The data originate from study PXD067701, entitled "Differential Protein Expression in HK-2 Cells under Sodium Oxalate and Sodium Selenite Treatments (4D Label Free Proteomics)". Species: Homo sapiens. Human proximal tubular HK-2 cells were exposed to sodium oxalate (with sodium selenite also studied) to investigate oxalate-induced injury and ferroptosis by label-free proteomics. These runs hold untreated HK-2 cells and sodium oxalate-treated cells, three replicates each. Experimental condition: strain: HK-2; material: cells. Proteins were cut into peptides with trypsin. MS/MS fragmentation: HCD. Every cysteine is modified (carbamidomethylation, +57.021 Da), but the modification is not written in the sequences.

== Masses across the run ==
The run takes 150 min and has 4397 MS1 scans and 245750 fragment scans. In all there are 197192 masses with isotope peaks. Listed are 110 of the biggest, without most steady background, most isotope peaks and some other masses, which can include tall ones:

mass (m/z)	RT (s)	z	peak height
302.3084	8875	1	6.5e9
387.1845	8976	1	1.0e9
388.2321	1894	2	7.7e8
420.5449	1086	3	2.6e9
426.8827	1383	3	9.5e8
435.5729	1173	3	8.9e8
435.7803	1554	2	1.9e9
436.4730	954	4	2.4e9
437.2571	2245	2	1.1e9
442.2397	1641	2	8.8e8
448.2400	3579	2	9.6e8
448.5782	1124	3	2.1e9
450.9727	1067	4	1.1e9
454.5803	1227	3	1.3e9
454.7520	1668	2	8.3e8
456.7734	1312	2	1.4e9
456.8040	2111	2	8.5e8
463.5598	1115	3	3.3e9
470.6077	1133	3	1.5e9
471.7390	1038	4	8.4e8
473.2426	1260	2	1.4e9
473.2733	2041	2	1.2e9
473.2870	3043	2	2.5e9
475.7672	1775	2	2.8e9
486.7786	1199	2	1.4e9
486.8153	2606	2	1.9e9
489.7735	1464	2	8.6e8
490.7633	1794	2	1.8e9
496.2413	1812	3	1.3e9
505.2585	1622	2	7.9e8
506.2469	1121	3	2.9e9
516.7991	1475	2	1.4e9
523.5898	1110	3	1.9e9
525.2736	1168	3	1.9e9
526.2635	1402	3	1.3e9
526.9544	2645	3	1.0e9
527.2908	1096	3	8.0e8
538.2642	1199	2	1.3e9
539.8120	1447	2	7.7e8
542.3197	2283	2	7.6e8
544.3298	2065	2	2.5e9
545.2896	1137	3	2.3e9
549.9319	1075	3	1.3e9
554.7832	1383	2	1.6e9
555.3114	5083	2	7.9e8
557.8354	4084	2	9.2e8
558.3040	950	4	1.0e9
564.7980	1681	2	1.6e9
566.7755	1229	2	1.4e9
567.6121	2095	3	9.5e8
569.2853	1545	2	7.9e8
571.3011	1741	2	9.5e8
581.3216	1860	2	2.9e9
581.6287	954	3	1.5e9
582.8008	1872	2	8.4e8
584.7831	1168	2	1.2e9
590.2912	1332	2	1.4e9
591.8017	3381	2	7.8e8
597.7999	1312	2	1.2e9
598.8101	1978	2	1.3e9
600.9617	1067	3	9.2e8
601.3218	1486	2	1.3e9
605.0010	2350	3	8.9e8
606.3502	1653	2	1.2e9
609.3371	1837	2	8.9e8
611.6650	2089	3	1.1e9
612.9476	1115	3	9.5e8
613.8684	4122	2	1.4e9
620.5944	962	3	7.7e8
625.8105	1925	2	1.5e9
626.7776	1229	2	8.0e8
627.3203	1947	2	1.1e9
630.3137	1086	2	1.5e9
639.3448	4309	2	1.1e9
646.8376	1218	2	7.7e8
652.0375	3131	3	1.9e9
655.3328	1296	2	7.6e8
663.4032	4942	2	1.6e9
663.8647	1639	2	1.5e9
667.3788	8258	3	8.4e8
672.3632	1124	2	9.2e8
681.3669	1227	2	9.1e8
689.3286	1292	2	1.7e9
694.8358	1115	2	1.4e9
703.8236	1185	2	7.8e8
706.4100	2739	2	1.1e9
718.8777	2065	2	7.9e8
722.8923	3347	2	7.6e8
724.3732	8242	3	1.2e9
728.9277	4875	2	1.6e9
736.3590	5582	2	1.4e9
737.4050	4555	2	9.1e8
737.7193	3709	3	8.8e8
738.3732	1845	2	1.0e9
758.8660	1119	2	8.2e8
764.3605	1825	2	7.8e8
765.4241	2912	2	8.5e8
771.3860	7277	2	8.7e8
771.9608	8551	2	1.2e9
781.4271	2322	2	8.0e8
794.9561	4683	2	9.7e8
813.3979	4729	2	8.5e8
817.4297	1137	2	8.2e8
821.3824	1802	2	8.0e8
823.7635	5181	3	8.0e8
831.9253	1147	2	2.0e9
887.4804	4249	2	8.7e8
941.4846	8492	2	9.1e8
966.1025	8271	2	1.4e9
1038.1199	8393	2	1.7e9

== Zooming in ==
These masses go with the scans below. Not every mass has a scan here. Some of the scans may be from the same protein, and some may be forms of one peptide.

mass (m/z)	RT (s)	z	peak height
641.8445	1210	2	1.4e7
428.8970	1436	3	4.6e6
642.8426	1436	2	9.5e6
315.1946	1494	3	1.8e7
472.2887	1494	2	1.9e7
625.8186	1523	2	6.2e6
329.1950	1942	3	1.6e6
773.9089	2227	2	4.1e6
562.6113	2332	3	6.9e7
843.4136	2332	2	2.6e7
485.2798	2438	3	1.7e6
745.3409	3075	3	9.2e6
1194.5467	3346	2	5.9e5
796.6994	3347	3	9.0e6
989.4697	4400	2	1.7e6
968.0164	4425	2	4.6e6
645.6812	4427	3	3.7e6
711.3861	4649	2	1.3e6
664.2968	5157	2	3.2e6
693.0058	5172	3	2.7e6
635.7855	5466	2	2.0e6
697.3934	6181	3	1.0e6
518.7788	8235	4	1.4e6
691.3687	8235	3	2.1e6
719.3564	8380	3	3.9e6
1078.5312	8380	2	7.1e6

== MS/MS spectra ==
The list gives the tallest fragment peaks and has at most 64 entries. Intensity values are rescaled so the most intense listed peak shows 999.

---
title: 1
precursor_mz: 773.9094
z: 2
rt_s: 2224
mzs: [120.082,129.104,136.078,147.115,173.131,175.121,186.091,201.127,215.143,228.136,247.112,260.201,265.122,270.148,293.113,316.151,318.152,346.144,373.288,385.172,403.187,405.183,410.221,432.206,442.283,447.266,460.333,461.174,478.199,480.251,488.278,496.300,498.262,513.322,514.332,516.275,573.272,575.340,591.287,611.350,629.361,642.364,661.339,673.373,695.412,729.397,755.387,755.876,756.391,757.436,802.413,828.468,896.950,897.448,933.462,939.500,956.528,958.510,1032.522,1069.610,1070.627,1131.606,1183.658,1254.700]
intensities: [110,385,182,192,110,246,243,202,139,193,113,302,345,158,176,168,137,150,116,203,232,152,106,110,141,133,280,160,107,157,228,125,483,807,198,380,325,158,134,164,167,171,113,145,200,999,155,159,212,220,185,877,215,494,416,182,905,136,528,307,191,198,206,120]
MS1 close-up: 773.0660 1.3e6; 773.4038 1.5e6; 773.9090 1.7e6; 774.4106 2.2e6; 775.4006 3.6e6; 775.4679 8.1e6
Matches:
- EYANLQVSEPQIR (confident)
Source protein: Protein O-glucosyltransferase 2 (POGLUT2, Q6UW63)
Identified fragments: Y immonium (136.078) | y1 (175.121) | int. AN (186.091) | int. NL (228.136) | a2 (265.122) | b3-H2O (346.144) | b4-NH3 (461.174) | b4 (478.199) | y4-NH3 (496.300) | y4 (513.322) | b5-H2O (573.272) | b5 (591.287) | y5 (642.364) | y6 (729.397) | y7 (828.468) | y8-NH3 (939.500) | y8 (956.528) | y9 (1069.610) | y10 (1183.658) | y11 (1254.700)

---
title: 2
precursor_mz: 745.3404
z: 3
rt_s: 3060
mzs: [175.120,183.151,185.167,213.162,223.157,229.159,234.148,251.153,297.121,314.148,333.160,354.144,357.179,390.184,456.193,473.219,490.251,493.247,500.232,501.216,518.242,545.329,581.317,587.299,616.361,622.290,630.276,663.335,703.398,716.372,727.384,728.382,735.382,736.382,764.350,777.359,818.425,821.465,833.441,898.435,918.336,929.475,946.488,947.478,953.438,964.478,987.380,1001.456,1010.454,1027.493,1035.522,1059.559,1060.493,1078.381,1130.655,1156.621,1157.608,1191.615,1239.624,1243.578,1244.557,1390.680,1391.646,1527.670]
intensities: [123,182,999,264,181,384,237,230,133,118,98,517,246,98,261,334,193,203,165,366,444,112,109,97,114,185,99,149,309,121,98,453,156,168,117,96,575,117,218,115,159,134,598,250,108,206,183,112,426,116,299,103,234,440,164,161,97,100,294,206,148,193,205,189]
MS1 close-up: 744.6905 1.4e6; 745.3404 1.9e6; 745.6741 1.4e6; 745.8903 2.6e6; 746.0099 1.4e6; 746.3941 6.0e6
Matches:
- VYHENCDCPLQDSAAWLR (confident)
Source protein: Protein O-glucosyltransferase 2 (POGLUT2, Q6UW63)
Identified fragments: y1 (175.120) | y4 (545.329) | y5 (616.361) | y6 (703.398) | y7 (818.425) | b7 (918.336) | y8 (946.488) | y9 (1059.559) | b8 (1078.381) | y10 (1156.621)

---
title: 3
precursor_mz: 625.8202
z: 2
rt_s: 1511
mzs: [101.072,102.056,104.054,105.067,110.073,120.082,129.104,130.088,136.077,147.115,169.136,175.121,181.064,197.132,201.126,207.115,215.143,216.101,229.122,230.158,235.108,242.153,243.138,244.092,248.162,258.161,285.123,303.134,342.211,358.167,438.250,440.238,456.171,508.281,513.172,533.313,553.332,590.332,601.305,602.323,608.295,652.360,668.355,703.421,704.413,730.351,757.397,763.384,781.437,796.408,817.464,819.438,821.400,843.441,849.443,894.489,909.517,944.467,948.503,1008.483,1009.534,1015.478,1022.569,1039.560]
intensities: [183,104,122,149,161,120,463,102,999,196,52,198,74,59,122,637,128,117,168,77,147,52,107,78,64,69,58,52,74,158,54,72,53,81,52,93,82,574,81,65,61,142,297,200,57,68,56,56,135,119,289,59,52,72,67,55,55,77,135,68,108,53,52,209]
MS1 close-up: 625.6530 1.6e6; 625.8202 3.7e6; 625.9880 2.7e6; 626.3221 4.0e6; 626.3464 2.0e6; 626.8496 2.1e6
Matches:
- GSGTMNLGGSLTR (confident)
Source protein: F-actin-capping protein subunit beta (CAPZB, P47756)
Identified fragments: M immonium (104.054) | y1 (175.121) | y2-H2O (258.161) | b4-H2O (285.123) | b4 (303.134) | y5 (533.313) | y6 (590.332) | y7 (703.421) | y8 (817.464) | y9 (948.503)

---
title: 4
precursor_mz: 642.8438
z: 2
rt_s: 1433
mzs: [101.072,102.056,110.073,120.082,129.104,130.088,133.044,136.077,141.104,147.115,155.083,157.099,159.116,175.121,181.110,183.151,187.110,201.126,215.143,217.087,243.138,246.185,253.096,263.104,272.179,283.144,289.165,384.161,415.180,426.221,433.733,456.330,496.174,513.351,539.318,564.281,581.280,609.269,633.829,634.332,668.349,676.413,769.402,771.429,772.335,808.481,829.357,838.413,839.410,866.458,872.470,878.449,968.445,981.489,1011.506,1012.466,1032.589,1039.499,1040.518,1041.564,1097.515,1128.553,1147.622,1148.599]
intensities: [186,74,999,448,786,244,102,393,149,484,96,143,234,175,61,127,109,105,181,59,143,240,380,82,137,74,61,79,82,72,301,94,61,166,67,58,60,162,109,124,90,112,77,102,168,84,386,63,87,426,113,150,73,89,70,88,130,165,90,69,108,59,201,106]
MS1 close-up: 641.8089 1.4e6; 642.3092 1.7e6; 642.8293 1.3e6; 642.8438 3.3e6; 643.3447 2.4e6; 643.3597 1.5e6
Matches:
- HDENLYGPIVK (confident)
Source protein: Protein O-glucosyltransferase 2 (POGLUT2, Q6UW63)
Identified fragments: E immonium (102.056) | H immonium (110.073) | y1-H2O (129.104) | y1-NH3 (130.088) | Y immonium (136.077) | y1 (147.115) | int. GP (155.083) | y2 (246.185) | b2 (253.096) | b7²⁺ (415.180) | y4 (456.330) | y5 (513.351) | b5 (609.269) | precursor-H2O²⁺ (633.829) | precursor-NH3²⁺ (634.332) | y6 (676.413) | b6 (772.335) | b7 (829.357) | a9 (1011.506) | y9 (1032.589) | b9 (1039.499) | y10 (1147.622)

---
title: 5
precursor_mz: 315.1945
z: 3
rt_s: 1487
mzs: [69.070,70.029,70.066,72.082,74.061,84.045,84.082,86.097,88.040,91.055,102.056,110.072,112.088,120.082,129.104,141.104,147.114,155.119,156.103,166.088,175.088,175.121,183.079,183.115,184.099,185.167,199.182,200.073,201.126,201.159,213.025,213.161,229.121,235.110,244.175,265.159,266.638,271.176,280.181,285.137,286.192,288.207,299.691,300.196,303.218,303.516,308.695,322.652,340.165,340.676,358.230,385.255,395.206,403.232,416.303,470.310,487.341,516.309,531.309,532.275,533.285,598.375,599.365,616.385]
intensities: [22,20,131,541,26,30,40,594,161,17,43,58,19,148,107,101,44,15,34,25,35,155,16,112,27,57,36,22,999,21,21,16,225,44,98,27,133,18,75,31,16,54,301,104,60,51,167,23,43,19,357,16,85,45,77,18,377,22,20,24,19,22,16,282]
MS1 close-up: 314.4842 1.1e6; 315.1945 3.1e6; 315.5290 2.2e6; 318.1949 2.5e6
Matches:
- DLVEALKR (confident)
Source protein: F-actin-capping protein subunit beta (CAPZB, P47756)
Identified fragments: V immonium (72.082) | E-H2O immonium (84.045) | K-NH3 immonium (84.082) | L/I immonium (86.097) | a1 (88.040) | E immonium (102.056) | R-NH3 immonium (112.088) | y1 (175.121) | int. LV-CO (185.167) | a2 (201.126) | int. LV (213.161) | b2 (229.121) | y4²⁺ (244.175) | y2-NH3 (286.192) | y5-H2O²⁺ (299.691) | a3 (300.196) | y2 (303.218) | y5²⁺ (308.695) | y6²⁺ (358.230) | y3 (416.303) | y4-NH3 (470.310) | y4 (487.341) | y5-H2O (598.375) | y5 (616.385)

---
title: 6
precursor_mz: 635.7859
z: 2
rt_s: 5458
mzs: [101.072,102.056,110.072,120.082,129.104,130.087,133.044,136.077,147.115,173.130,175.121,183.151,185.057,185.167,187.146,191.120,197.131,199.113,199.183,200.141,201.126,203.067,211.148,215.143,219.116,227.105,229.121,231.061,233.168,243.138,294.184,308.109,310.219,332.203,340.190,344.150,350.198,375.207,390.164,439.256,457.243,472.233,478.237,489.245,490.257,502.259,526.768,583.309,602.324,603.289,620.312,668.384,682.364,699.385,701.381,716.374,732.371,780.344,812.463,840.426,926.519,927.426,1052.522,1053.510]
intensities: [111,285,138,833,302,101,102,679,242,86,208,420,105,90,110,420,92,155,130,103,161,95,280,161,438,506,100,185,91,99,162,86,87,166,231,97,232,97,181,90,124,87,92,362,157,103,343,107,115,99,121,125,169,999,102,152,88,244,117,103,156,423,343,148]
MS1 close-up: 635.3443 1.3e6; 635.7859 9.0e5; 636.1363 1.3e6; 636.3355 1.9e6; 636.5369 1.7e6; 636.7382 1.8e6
Matches:
- DDIFCYYFK (confident)
Source protein: Protein O-glucosyltransferase 2 (POGLUT2, Q6UW63)
Identified fragments: F immonium (120.082) | y1-H2O (129.104) | y1-NH3 (130.087) | C(cam) immonium (133.044) | Y immonium (136.077) | y1 (147.115) | a2 (203.067) | b2 (231.061) | y2 (294.184) | b3 (344.150) | y3 (457.243) | y4-NH3 (603.289) | y4 (620.312) | y5 (780.344) | y6 (927.426)

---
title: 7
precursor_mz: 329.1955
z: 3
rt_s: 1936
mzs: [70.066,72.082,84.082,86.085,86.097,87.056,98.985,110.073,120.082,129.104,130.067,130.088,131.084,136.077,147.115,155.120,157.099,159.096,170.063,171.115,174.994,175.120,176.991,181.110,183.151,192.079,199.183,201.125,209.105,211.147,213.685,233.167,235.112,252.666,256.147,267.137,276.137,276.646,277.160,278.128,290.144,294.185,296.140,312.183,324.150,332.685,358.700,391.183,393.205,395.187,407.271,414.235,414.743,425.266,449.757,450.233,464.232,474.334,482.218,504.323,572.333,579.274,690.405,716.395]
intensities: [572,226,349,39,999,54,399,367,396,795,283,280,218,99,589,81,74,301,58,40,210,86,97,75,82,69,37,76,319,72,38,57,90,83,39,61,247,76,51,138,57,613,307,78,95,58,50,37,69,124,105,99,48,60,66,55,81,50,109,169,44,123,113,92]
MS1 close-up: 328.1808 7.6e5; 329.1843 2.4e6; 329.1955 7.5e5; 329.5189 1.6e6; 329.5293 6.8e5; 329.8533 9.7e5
Matches:
- GVLGSFIHR (likely)
Source protein: Vacuolar protein sorting-associated protein 33A (VPS33A, Q96AX1), if the peptide is right
Identified fragments: V immonium (72.082) | L/I immonium (86.097) | H immonium (110.073) | F immonium (120.082) | a2 (129.104) | b2 (157.099) | y1 (175.120) | y2 (312.183) | y6²⁺ (358.700) | b5 (414.235) | y3 (425.266) | y4 (572.333) | y6 (716.395)

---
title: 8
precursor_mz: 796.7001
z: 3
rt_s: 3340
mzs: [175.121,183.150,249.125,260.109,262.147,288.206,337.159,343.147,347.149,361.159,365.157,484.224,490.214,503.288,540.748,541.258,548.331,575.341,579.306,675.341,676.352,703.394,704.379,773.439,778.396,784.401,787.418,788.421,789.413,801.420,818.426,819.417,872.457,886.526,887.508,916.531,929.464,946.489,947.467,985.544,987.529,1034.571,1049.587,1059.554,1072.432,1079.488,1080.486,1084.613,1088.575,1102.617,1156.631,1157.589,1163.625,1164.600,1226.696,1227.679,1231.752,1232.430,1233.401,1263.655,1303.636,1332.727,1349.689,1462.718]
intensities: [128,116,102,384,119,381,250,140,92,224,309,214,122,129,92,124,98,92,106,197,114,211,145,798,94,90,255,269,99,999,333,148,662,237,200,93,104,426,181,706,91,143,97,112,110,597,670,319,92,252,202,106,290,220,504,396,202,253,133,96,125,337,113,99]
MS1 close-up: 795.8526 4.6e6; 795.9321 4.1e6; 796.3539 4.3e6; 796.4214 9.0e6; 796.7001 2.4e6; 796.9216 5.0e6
Against scan 2, this peptide measures about 154.08 Da heavier. Recurring here: that scan's y1, y6, y7, y8, y9 and y10. Shifted by that mass: that scan's b7 to 1072.432 (b9 here).
Matches:
- GPVYHENCDCPLQDSAAWLR (probable)
Source protein: Protein O-glucosyltransferase 2 (POGLUT2, Q6UW63)
Identified fragments: y1 (175.121) | y2 (288.206) | y6 (703.394) | y7 (818.426) | y8-NH3 (929.464) | y8 (946.489) | y9 (1059.554) | b9 (1072.432) | y10 (1156.631)

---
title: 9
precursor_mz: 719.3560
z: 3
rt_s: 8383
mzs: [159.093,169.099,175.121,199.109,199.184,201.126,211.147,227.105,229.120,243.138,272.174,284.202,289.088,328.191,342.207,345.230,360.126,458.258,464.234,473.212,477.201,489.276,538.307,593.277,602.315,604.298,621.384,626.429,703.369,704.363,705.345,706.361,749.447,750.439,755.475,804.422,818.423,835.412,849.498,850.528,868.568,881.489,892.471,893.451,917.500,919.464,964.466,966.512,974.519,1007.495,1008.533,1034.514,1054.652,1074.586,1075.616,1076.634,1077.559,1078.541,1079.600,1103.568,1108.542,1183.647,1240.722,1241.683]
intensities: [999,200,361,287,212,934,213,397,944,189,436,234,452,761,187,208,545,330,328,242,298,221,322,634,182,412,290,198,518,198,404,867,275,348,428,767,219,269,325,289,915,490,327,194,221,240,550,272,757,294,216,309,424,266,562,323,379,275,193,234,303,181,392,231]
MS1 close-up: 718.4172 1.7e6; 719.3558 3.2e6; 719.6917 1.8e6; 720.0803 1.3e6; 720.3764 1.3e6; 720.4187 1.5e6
Matches:
- DIVMPTYDLTDSVLETMGR (confident)
Source protein: Protein O-glucosyltransferase 2 (POGLUT2, Q6UW63)
Identified fragments: y1 (175.121) | a2 (201.126) | b2 (229.120) | b3 (328.191) | int. VLE (342.207) | y4 (464.234) | int. PTYD (477.201) | y5 (593.277) | y11-H2O²⁺ (602.315) | y6 (706.361) | y8 (892.471) | y17²⁺ (964.466) | y9 (1007.495) | y10 (1108.542)

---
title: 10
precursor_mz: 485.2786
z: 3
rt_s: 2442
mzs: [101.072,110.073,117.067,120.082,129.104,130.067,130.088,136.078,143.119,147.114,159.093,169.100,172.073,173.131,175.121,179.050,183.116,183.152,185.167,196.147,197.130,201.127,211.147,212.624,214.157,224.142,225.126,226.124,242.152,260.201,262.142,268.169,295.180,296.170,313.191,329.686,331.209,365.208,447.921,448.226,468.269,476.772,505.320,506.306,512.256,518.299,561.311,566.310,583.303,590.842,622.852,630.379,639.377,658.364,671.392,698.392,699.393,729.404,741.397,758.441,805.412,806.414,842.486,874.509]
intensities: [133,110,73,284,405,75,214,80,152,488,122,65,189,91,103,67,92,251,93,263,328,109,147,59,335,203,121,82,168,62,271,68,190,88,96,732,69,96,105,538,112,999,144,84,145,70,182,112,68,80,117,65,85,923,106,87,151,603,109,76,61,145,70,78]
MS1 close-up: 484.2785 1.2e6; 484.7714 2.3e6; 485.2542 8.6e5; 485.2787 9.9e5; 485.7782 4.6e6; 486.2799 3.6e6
Matches:
- GSLANHTSIAELIK (possible)
Source protein: Vacuolar protein sorting-associated protein 33A (VPS33A, Q96AX1), if the peptide is right
Identified fragments: H immonium (110.073) | a2 (117.067) | y1-H2O (129.104) | y1-NH3 (130.088) | y1 (147.114) | y2 (260.201) | y8 (874.509)

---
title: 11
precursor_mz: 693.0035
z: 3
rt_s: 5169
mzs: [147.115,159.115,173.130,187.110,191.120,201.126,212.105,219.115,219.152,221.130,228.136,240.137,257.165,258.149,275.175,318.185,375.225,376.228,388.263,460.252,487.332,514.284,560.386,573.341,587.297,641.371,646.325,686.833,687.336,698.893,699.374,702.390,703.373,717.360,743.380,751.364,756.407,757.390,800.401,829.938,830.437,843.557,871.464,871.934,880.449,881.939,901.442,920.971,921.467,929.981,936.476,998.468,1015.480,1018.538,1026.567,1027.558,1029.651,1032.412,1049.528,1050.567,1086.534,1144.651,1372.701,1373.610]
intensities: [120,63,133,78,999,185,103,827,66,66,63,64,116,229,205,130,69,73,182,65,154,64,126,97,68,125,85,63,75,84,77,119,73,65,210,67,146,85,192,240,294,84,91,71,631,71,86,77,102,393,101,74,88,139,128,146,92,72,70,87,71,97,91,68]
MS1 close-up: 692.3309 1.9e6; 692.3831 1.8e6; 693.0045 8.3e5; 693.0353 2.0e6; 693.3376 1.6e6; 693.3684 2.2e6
Matches:
- VSLDMMSVQANTGPPWESK (probable)
Source protein: Protein O-glucosyltransferase 2 (POGLUT2, Q6UW63)
Identified fragments: y1 (147.115) | a2 (159.115) | b2 (187.110) | y5 (646.325) | y6 (743.380) | y7 (800.401) | y8 (901.442) | y9-NH3 (998.468) | y10 (1086.534)

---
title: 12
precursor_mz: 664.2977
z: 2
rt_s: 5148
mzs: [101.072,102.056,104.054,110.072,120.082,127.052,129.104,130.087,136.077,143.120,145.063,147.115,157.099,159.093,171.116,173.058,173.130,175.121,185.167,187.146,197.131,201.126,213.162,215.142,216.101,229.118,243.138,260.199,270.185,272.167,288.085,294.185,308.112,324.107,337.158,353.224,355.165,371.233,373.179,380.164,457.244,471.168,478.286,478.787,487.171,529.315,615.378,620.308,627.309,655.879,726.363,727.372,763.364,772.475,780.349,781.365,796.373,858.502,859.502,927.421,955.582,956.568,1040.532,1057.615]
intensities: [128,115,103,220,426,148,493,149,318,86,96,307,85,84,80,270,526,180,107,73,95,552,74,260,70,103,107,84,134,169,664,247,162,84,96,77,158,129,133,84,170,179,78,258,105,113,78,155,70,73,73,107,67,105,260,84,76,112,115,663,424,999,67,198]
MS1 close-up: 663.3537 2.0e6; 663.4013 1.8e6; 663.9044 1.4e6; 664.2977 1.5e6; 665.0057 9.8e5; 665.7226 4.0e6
Against scan 6, this peptide measures about 57.02 Da heavier. Shared peaks include that scan's y1, y2, y3, y4, y5 and y6. Shifted by that mass: scan 6's b2 to 288.085 (b3 here).
Matches:
- GDDIFCYYFK (confident)
Source protein: Protein O-glucosyltransferase 2 (POGLUT2, Q6UW63)
Identified fragments: F immonium (120.082) | y1-H2O (129.104) | y1-NH3 (130.087) | Y immonium (136.077) | a2 (145.063) | y1 (147.115) | b2 (173.058) | b3 (288.085) | y2 (294.185) | y3 (457.244) | int. CYY (487.171) | y4 (620.308) | y5 (780.349) | y6 (927.421)

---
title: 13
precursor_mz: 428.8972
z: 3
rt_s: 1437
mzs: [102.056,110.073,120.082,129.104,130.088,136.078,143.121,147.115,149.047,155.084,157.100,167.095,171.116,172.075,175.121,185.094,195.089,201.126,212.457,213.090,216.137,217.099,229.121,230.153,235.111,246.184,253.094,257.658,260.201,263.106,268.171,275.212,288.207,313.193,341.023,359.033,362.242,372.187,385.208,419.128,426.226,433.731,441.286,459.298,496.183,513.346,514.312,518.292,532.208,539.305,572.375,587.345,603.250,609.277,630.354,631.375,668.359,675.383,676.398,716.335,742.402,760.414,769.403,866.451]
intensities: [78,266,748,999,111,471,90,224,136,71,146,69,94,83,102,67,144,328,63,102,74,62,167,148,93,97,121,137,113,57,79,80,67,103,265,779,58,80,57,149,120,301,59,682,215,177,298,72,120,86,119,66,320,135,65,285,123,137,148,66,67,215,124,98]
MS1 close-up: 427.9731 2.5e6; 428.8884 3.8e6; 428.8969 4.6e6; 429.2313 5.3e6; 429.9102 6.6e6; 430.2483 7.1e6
Same neutral mass as scan 4, in a different charge state and at about the same time. The peaks in common include that scan's b2, b5, y1, y2, y5 and y6.
Matches:
- HDENLYGPIVK (confident)
Source protein: Protein O-glucosyltransferase 2 (POGLUT2, Q6UW63)
Identified fragments: E immonium (102.056) | H immonium (110.073) | y1-H2O (129.104) | y1-NH3 (130.088) | Y immonium (136.078) | y1 (147.115) | y2 (246.184) | b2 (253.094) | b4 (496.183) | y5 (513.346) | b5 (609.277) | y6 (676.398)

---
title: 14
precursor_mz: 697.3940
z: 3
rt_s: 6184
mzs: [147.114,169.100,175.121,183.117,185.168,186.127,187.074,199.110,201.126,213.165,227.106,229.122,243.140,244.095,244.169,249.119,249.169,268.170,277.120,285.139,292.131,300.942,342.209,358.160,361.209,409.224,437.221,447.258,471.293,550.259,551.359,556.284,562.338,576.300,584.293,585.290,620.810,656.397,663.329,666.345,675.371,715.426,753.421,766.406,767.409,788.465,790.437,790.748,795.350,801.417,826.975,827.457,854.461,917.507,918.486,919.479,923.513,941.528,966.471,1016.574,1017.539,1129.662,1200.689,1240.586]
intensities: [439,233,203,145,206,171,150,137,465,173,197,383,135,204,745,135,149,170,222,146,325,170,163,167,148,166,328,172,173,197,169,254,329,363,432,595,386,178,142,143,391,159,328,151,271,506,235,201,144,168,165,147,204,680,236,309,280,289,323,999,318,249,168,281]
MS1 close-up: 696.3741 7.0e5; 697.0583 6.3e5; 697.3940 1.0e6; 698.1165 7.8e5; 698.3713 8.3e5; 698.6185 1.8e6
Matches:
- DLAHFPAVDPEKIAVEIPK via the M+1 peak (possible)
Source protein: Protein O-glucosyltransferase 2 (POGLUT2, Q6UW63), if the peptide is right
Identified fragments: y1 (147.114) | a2 (201.126) | b2 (229.122) | y2 (244.169) | a4 (409.224) | b4 (437.221) | y10²⁺ (562.338) | b5 (584.293) | y6 (656.397) | b6-H2O (663.329) | y14²⁺ (753.421) | y15²⁺ (826.975) | b17²⁺ (923.513) | b9 (966.471)

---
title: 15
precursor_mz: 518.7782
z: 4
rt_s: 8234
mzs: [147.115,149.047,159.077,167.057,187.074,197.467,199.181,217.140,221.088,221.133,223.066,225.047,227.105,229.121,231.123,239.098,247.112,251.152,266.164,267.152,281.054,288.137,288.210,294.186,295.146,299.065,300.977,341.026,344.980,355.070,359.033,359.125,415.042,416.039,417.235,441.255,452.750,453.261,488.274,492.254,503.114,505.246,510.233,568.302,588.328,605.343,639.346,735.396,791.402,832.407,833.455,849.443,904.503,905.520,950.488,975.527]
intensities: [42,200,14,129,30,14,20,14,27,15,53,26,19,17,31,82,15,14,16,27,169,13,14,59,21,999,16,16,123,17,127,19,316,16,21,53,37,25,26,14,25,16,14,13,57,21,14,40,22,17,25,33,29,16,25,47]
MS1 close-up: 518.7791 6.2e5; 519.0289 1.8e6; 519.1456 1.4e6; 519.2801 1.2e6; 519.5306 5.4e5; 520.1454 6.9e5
Matches:
- KHPELIDAAFTNFFFFK (confident)
Source protein: Protein O-glucosyltransferase 2 (POGLUT2, Q6UW63)
Identified fragments: y1 (147.115) | y3²⁺ (221.133) | b2 (266.164) | y2 (294.186) | b7²⁺ (417.235) | y3 (441.255) | b8²⁺ (452.750) | b9²⁺ (488.274) | b4 (492.254) | y4 (588.328) | b5 (605.343) | y5 (735.396) | y6-NH3 (832.407) | b7 (833.455) | y6 (849.443) | b8 (904.503) | y7 (950.488) | b9 (975.527)

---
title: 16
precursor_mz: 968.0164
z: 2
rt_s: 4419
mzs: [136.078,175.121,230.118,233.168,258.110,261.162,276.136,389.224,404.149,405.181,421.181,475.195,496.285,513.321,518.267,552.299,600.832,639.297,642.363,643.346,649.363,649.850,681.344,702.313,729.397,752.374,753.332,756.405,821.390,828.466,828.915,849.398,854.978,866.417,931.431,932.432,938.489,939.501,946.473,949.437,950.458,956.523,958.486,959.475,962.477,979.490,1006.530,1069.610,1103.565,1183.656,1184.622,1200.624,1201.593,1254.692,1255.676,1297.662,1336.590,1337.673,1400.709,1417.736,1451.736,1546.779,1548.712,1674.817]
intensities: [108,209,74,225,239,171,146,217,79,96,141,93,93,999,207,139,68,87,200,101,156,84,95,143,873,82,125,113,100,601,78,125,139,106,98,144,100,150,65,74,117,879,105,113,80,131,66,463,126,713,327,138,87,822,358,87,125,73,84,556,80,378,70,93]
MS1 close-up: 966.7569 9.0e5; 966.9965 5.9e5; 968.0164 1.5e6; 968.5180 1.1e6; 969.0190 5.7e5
Compared with scan 1, this peptide measures about 388.21 Da heavier. The peaks in common include scan 1's y4, y5, y6, y7, y8, y9, y10 and y11. Moved by the same mass: scan 1's b4 to 866.417 (b7 here), b5 to 979.490 (b8 here).
Matches:
- LFQEYANLQVSEPQIR (confident)
Source protein: Protein O-glucosyltransferase 2 (POGLUT2, Q6UW63)
Identified fragments: Y immonium (136.078) | y1 (175.121) | int. QE-CO (230.118) | a2 (233.168) | int. QE (258.110) | b2 (261.162) | int. FQ (276.136) | b3 (389.224) | int. FQE (405.181) | y4-NH3 (496.285) | y4 (513.321) | b4 (518.267) | y5 (642.363) | y6 (729.397) | b6 (752.374) | y7 (828.466) | y14-H2O²⁺ (828.915) | b7-NH3 (849.398) | b7 (866.417) | y8-NH3 (939.501) | y8 (956.523) | b8-NH3 (962.477) | b8 (979.490) | y9 (1069.610) | y10 (1183.656) | y11 (1254.692) | y12-NH3 (1400.709) | y12 (1417.736) | y13 (1546.779)

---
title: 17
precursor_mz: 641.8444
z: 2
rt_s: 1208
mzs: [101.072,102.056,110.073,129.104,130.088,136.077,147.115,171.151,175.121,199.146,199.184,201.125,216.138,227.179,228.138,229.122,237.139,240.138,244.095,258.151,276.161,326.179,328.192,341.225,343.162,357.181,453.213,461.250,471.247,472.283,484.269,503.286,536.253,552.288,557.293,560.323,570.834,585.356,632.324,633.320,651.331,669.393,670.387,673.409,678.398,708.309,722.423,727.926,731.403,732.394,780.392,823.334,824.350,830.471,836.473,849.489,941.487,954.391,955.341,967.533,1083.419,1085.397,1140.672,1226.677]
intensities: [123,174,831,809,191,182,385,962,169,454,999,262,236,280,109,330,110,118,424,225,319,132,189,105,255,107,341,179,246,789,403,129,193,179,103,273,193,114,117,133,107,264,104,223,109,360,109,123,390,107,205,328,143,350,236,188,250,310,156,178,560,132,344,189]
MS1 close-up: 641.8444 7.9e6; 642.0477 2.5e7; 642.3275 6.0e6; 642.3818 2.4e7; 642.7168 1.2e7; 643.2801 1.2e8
Matches:
- DSIHVVEVQEK (confident)
Source protein: F-actin-capping protein subunit beta (CAPZB, P47756)
Identified fragments: Q immonium (101.072) | E immonium (102.056) | H immonium (110.073) | y1-H2O (129.104) | y1-NH3 (130.088) | y1 (147.115) | y2-H2O (258.151) | y2 (276.161) | b6²⁺ (326.179) | int. VVE (328.192) | int. EVQ (357.181) | b4 (453.213) | y8²⁺ (484.269) | y4 (503.286) | b5 (552.288) | y5 (632.324) | precursor-NH3²⁺ (633.320) | y6 (731.403) | b7 (780.392) | y7 (830.471) | y8 (967.533)

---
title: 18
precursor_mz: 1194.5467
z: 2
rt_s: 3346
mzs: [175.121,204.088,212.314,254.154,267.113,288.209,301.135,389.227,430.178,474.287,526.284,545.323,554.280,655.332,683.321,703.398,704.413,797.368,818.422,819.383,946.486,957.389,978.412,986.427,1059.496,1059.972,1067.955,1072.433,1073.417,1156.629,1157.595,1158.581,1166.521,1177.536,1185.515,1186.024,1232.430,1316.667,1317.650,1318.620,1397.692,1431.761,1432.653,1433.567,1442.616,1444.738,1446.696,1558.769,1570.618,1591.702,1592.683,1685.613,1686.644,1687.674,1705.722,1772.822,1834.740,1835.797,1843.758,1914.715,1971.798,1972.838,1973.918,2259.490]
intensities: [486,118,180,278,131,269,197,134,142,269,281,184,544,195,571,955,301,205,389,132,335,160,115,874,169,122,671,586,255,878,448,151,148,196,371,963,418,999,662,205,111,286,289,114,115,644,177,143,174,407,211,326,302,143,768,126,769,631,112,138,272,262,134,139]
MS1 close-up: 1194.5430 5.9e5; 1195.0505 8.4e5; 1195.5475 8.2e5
Same neutral mass as scan 8, in a different charge state and at about the same time. Shared peaks include that scan's b9, y1, y2, y6, y7, y8 and y10.
Matches:
- GPVYHENCDCPLQDSAAWLR (confident)
Source protein: Protein O-glucosyltransferase 2 (POGLUT2, Q6UW63)
Identified fragments: y1 (175.121) | b3 (254.154) | int. HE (267.113) | y2 (288.209) | int. YHE (430.178) | y3 (474.287) | a5 (526.284) | y4 (545.323) | b5 (554.280) | b6 (683.321) | y6 (703.398) | b7 (797.368) | y7 (818.422) | y8 (946.486) | b8 (957.389) | y16²⁺ (986.427) | y17²⁺ (1067.955) | b9 (1072.433) | y10 (1156.629) | precursor-H2O²⁺ (1185.515) | precursor-NH3²⁺ (1186.024) | b10 (1232.430) | y11 (1316.667) | b12 (1442.616) | b13 (1570.618) | y13 (1591.702) | y14 (1705.722) | b16 (1843.758)

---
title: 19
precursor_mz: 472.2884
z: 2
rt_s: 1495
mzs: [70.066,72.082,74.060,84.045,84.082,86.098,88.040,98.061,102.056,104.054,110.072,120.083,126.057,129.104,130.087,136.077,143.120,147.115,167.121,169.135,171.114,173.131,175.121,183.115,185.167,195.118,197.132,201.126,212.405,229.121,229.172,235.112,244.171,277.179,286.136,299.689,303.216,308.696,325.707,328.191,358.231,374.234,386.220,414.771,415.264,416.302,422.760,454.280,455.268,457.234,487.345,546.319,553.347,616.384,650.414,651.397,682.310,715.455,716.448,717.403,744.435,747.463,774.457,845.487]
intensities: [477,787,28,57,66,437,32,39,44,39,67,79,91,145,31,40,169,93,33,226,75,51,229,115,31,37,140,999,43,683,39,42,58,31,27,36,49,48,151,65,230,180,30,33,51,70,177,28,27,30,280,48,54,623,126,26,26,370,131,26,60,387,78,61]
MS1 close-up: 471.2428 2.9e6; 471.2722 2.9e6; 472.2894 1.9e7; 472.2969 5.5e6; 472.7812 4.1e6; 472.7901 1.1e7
The same neutral mass as scan 5, at another charge and at about the same time. Recurring here: scan 5's y1, y2, y3, y4, y4²⁺, y5, y5²⁺ and y6²⁺.
Matches:
- DLVEALKR (confident)
Source protein: F-actin-capping protein subunit beta (CAPZB, P47756)
Identified fragments: V immonium (72.082) | E-H2O immonium (84.045) | K-NH3 immonium (84.082) | L/I immonium (86.098) | a1 (88.040) | E immonium (102.056) | y1 (175.121) | a2 (201.126) | b2 (229.121) | y4²⁺ (244.171) | y5-H2O²⁺ (299.689) | y2 (303.216) | y5²⁺ (308.696) | b3 (328.191) | y6²⁺ (358.231) | y7²⁺ (414.771) | y3 (416.302) | b4 (457.234) | y4 (487.345) | y5 (616.384) | y6 (715.455)

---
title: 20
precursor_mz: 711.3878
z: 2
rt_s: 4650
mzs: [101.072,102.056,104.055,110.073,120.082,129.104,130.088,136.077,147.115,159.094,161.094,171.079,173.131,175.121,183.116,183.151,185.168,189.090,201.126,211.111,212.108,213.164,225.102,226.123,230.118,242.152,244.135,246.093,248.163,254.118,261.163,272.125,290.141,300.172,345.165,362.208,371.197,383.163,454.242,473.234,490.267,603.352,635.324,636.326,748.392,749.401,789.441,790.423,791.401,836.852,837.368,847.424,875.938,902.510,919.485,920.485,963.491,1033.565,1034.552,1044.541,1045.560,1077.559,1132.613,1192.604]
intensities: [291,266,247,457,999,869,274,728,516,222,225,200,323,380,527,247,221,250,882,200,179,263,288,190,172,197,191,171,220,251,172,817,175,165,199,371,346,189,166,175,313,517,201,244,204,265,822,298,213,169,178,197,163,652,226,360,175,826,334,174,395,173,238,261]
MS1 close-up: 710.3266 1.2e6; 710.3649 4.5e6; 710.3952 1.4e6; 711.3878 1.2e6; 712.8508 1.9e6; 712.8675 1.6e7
Matches:
- TSTVMLWLQTNK (confident)
Source protein: F-actin-capping protein subunit beta (CAPZB, P47756)
Identified fragments: Q immonium (101.072) | M immonium (104.055) | y1-H2O (129.104) | y1-NH3 (130.088) | y1 (147.115) | W immonium (159.094) | a2 (161.094) | b2-H2O (171.079) | b2 (189.090) | y2-NH3 (244.135) | y2 (261.163) | b3-H2O (272.125) | b3 (290.141) | y3 (362.208) | b4-H2O (371.197) | y4-NH3 (473.234) | y4 (490.267) | y5 (603.352) | y6 (789.441) | y7 (902.510) | y8 (1033.565) | y9 (1132.613)

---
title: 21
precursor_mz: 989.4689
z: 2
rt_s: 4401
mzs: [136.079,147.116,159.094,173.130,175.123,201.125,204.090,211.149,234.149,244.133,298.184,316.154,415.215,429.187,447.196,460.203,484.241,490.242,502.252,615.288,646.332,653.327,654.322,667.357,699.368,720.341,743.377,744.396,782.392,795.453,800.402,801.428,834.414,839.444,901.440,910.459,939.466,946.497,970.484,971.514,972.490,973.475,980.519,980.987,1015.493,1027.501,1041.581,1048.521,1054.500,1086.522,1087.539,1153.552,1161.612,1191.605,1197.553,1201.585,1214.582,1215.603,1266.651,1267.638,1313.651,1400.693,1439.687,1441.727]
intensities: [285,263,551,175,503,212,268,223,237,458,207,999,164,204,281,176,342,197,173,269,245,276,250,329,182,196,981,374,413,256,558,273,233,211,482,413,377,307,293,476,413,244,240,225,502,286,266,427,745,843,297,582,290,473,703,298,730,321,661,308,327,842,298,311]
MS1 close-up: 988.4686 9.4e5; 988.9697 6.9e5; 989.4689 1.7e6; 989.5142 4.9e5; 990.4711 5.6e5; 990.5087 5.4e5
Compared with scan 11, the neutral mass is about 99.07 Da lighter. The peaks in common include scan 11's y1, y5, y6, y7, y8 and y10.
Matches:
- SLDMMSVQANTGPPWESK (confident)
Source protein: Protein O-glucosyltransferase 2 (POGLUT2, Q6UW63)
Identified fragments: y1 (147.116) | W immonium (159.094) | a2 (173.130) | b2 (201.125) | y2 (234.149) | b3 (316.154) | b4-H2O (429.187) | b4 (447.196) | y5 (646.332) | y6 (743.377) | y7-H2O (782.392) | y7 (800.402) | y8 (901.440) | y9 (1015.493) | y10 (1086.522) | y11-NH3 (1197.553) | y11 (1214.582) | y12 (1313.651) | y13 (1400.693)

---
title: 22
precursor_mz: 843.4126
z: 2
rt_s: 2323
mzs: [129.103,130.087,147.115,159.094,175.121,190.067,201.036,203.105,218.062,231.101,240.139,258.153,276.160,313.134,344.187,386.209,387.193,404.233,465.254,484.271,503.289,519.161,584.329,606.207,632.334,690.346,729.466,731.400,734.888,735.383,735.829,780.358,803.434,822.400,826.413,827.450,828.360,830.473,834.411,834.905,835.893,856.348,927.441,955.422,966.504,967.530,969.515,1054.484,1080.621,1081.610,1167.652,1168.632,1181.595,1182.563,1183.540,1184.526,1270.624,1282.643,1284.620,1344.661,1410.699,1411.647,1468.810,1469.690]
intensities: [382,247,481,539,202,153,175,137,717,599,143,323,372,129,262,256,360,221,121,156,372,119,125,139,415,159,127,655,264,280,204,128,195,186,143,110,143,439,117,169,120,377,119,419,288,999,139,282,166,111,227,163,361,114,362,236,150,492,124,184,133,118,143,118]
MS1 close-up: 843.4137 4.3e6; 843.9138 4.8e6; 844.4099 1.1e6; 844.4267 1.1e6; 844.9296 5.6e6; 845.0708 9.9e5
Against scan 17, this peptide measures about 403.14 Da heavier. The peaks in common include scan 17's y1, y2, y4, y5, y6, y7, y8 and y8²⁺. Moved by the same mass: scan 17's b4 to 856.348 (b7 here), b5 to 955.422 (b8 here), b7 to 1183.540 (b10 here).
Matches:
- GCWDSIHVVEVQEK (confident)
Source protein: F-actin-capping protein subunit beta (CAPZB, P47756)
Identified fragments: y1-H2O (129.103) | y1-NH3 (130.087) | y1 (147.115) | W immonium (159.094) | a2 (190.067) | b2 (218.062) | y2 (276.160) | y3-H2O (386.209) | y3-NH3 (387.193) | int. HVVE (465.254) | y8²⁺ (484.271) | y4 (503.289) | y10²⁺ (584.329) | b5 (606.207) | y5 (632.334) | y6 (731.400) | y12²⁺ (734.888) | y12²⁺ M+1 (735.383) | a7 (828.360) | y7 (830.473) | precursor-H2O²⁺ (834.411) | precursor-NH3²⁺ (834.905) | b7 (856.348) | b8 (955.422) | y8 (967.530) | b9 (1054.484) | y9 (1080.621) | y10 (1167.652) | b10 (1183.540)

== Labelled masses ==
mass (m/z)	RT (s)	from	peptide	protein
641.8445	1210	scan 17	DSIHVVEVQEK	CAPZB
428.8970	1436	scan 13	HDENLYGPIVK	POGLUT2
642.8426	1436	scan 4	HDENLYGPIVK	POGLUT2
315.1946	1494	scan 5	DLVEALKR	CAPZB
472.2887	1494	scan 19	DLVEALKR	CAPZB
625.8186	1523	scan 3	GSGTMNLGGSLTR	CAPZB
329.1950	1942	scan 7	GVLGSFIHR (uncertain)	VPS33A, if the peptide is right
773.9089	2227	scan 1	EYANLQVSEPQIR	POGLUT2
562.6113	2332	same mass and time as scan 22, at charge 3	GCWDSIHVVEVQEK	CAPZB
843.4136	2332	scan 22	GCWDSIHVVEVQEK	CAPZB
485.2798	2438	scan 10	GSLANHTSIAELIK (uncertain)	VPS33A, if the peptide is right
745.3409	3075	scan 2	VYHENCDCPLQDSAAWLR	POGLUT2
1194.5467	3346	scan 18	GPVYHENCDCPLQDSAAWLR	POGLUT2
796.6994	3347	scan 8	GPVYHENCDCPLQDSAAWLR	POGLUT2
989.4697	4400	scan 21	SLDMMSVQANTGPPWESK	POGLUT2
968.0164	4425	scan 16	LFQEYANLQVSEPQIR	POGLUT2
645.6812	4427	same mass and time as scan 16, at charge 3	LFQEYANLQVSEPQIR	POGLUT2
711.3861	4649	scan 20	TSTVMLWLQTNK	CAPZB
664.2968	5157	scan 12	GDDIFCYYFK	POGLUT2
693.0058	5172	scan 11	VSLDMMSVQANTGPPWESK	POGLUT2
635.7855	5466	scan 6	DDIFCYYFK	POGLUT2
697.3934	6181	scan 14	DLAHFPAVDPEKIAVEIPK via the M+1 peak (uncertain)	POGLUT2, if the peptide is right
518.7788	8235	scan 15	KHPELIDAAFTNFFFFK	POGLUT2
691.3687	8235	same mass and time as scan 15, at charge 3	KHPELIDAAFTNFFFFK	POGLUT2
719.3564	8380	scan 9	DIVMPTYDLTDSVLETMGR	POGLUT2
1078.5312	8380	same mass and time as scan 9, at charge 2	DIVMPTYDLTDSVLETMGR	POGLUT2

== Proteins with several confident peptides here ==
- Scans 1, 2, 4, 6, 8, 9, 11, 12, 13, 15, 16, 18 and 21: 11 peptides of Protein O-glucosyltransferase 2 (POGLUT2, Q6UW63). These scans cover residues 130-149, 264-301, 325-352 and 449-474 of its 502 residues. Scan 14 may belong here too.
- Scans 3, 5, 17, 19, 20 and 22: 5 peptides of F-actin-capping protein subunit beta (CAPZB, P47756). These scans cover residues 146-159, 170-181, 183-195 and 261-268 of its 272 residues.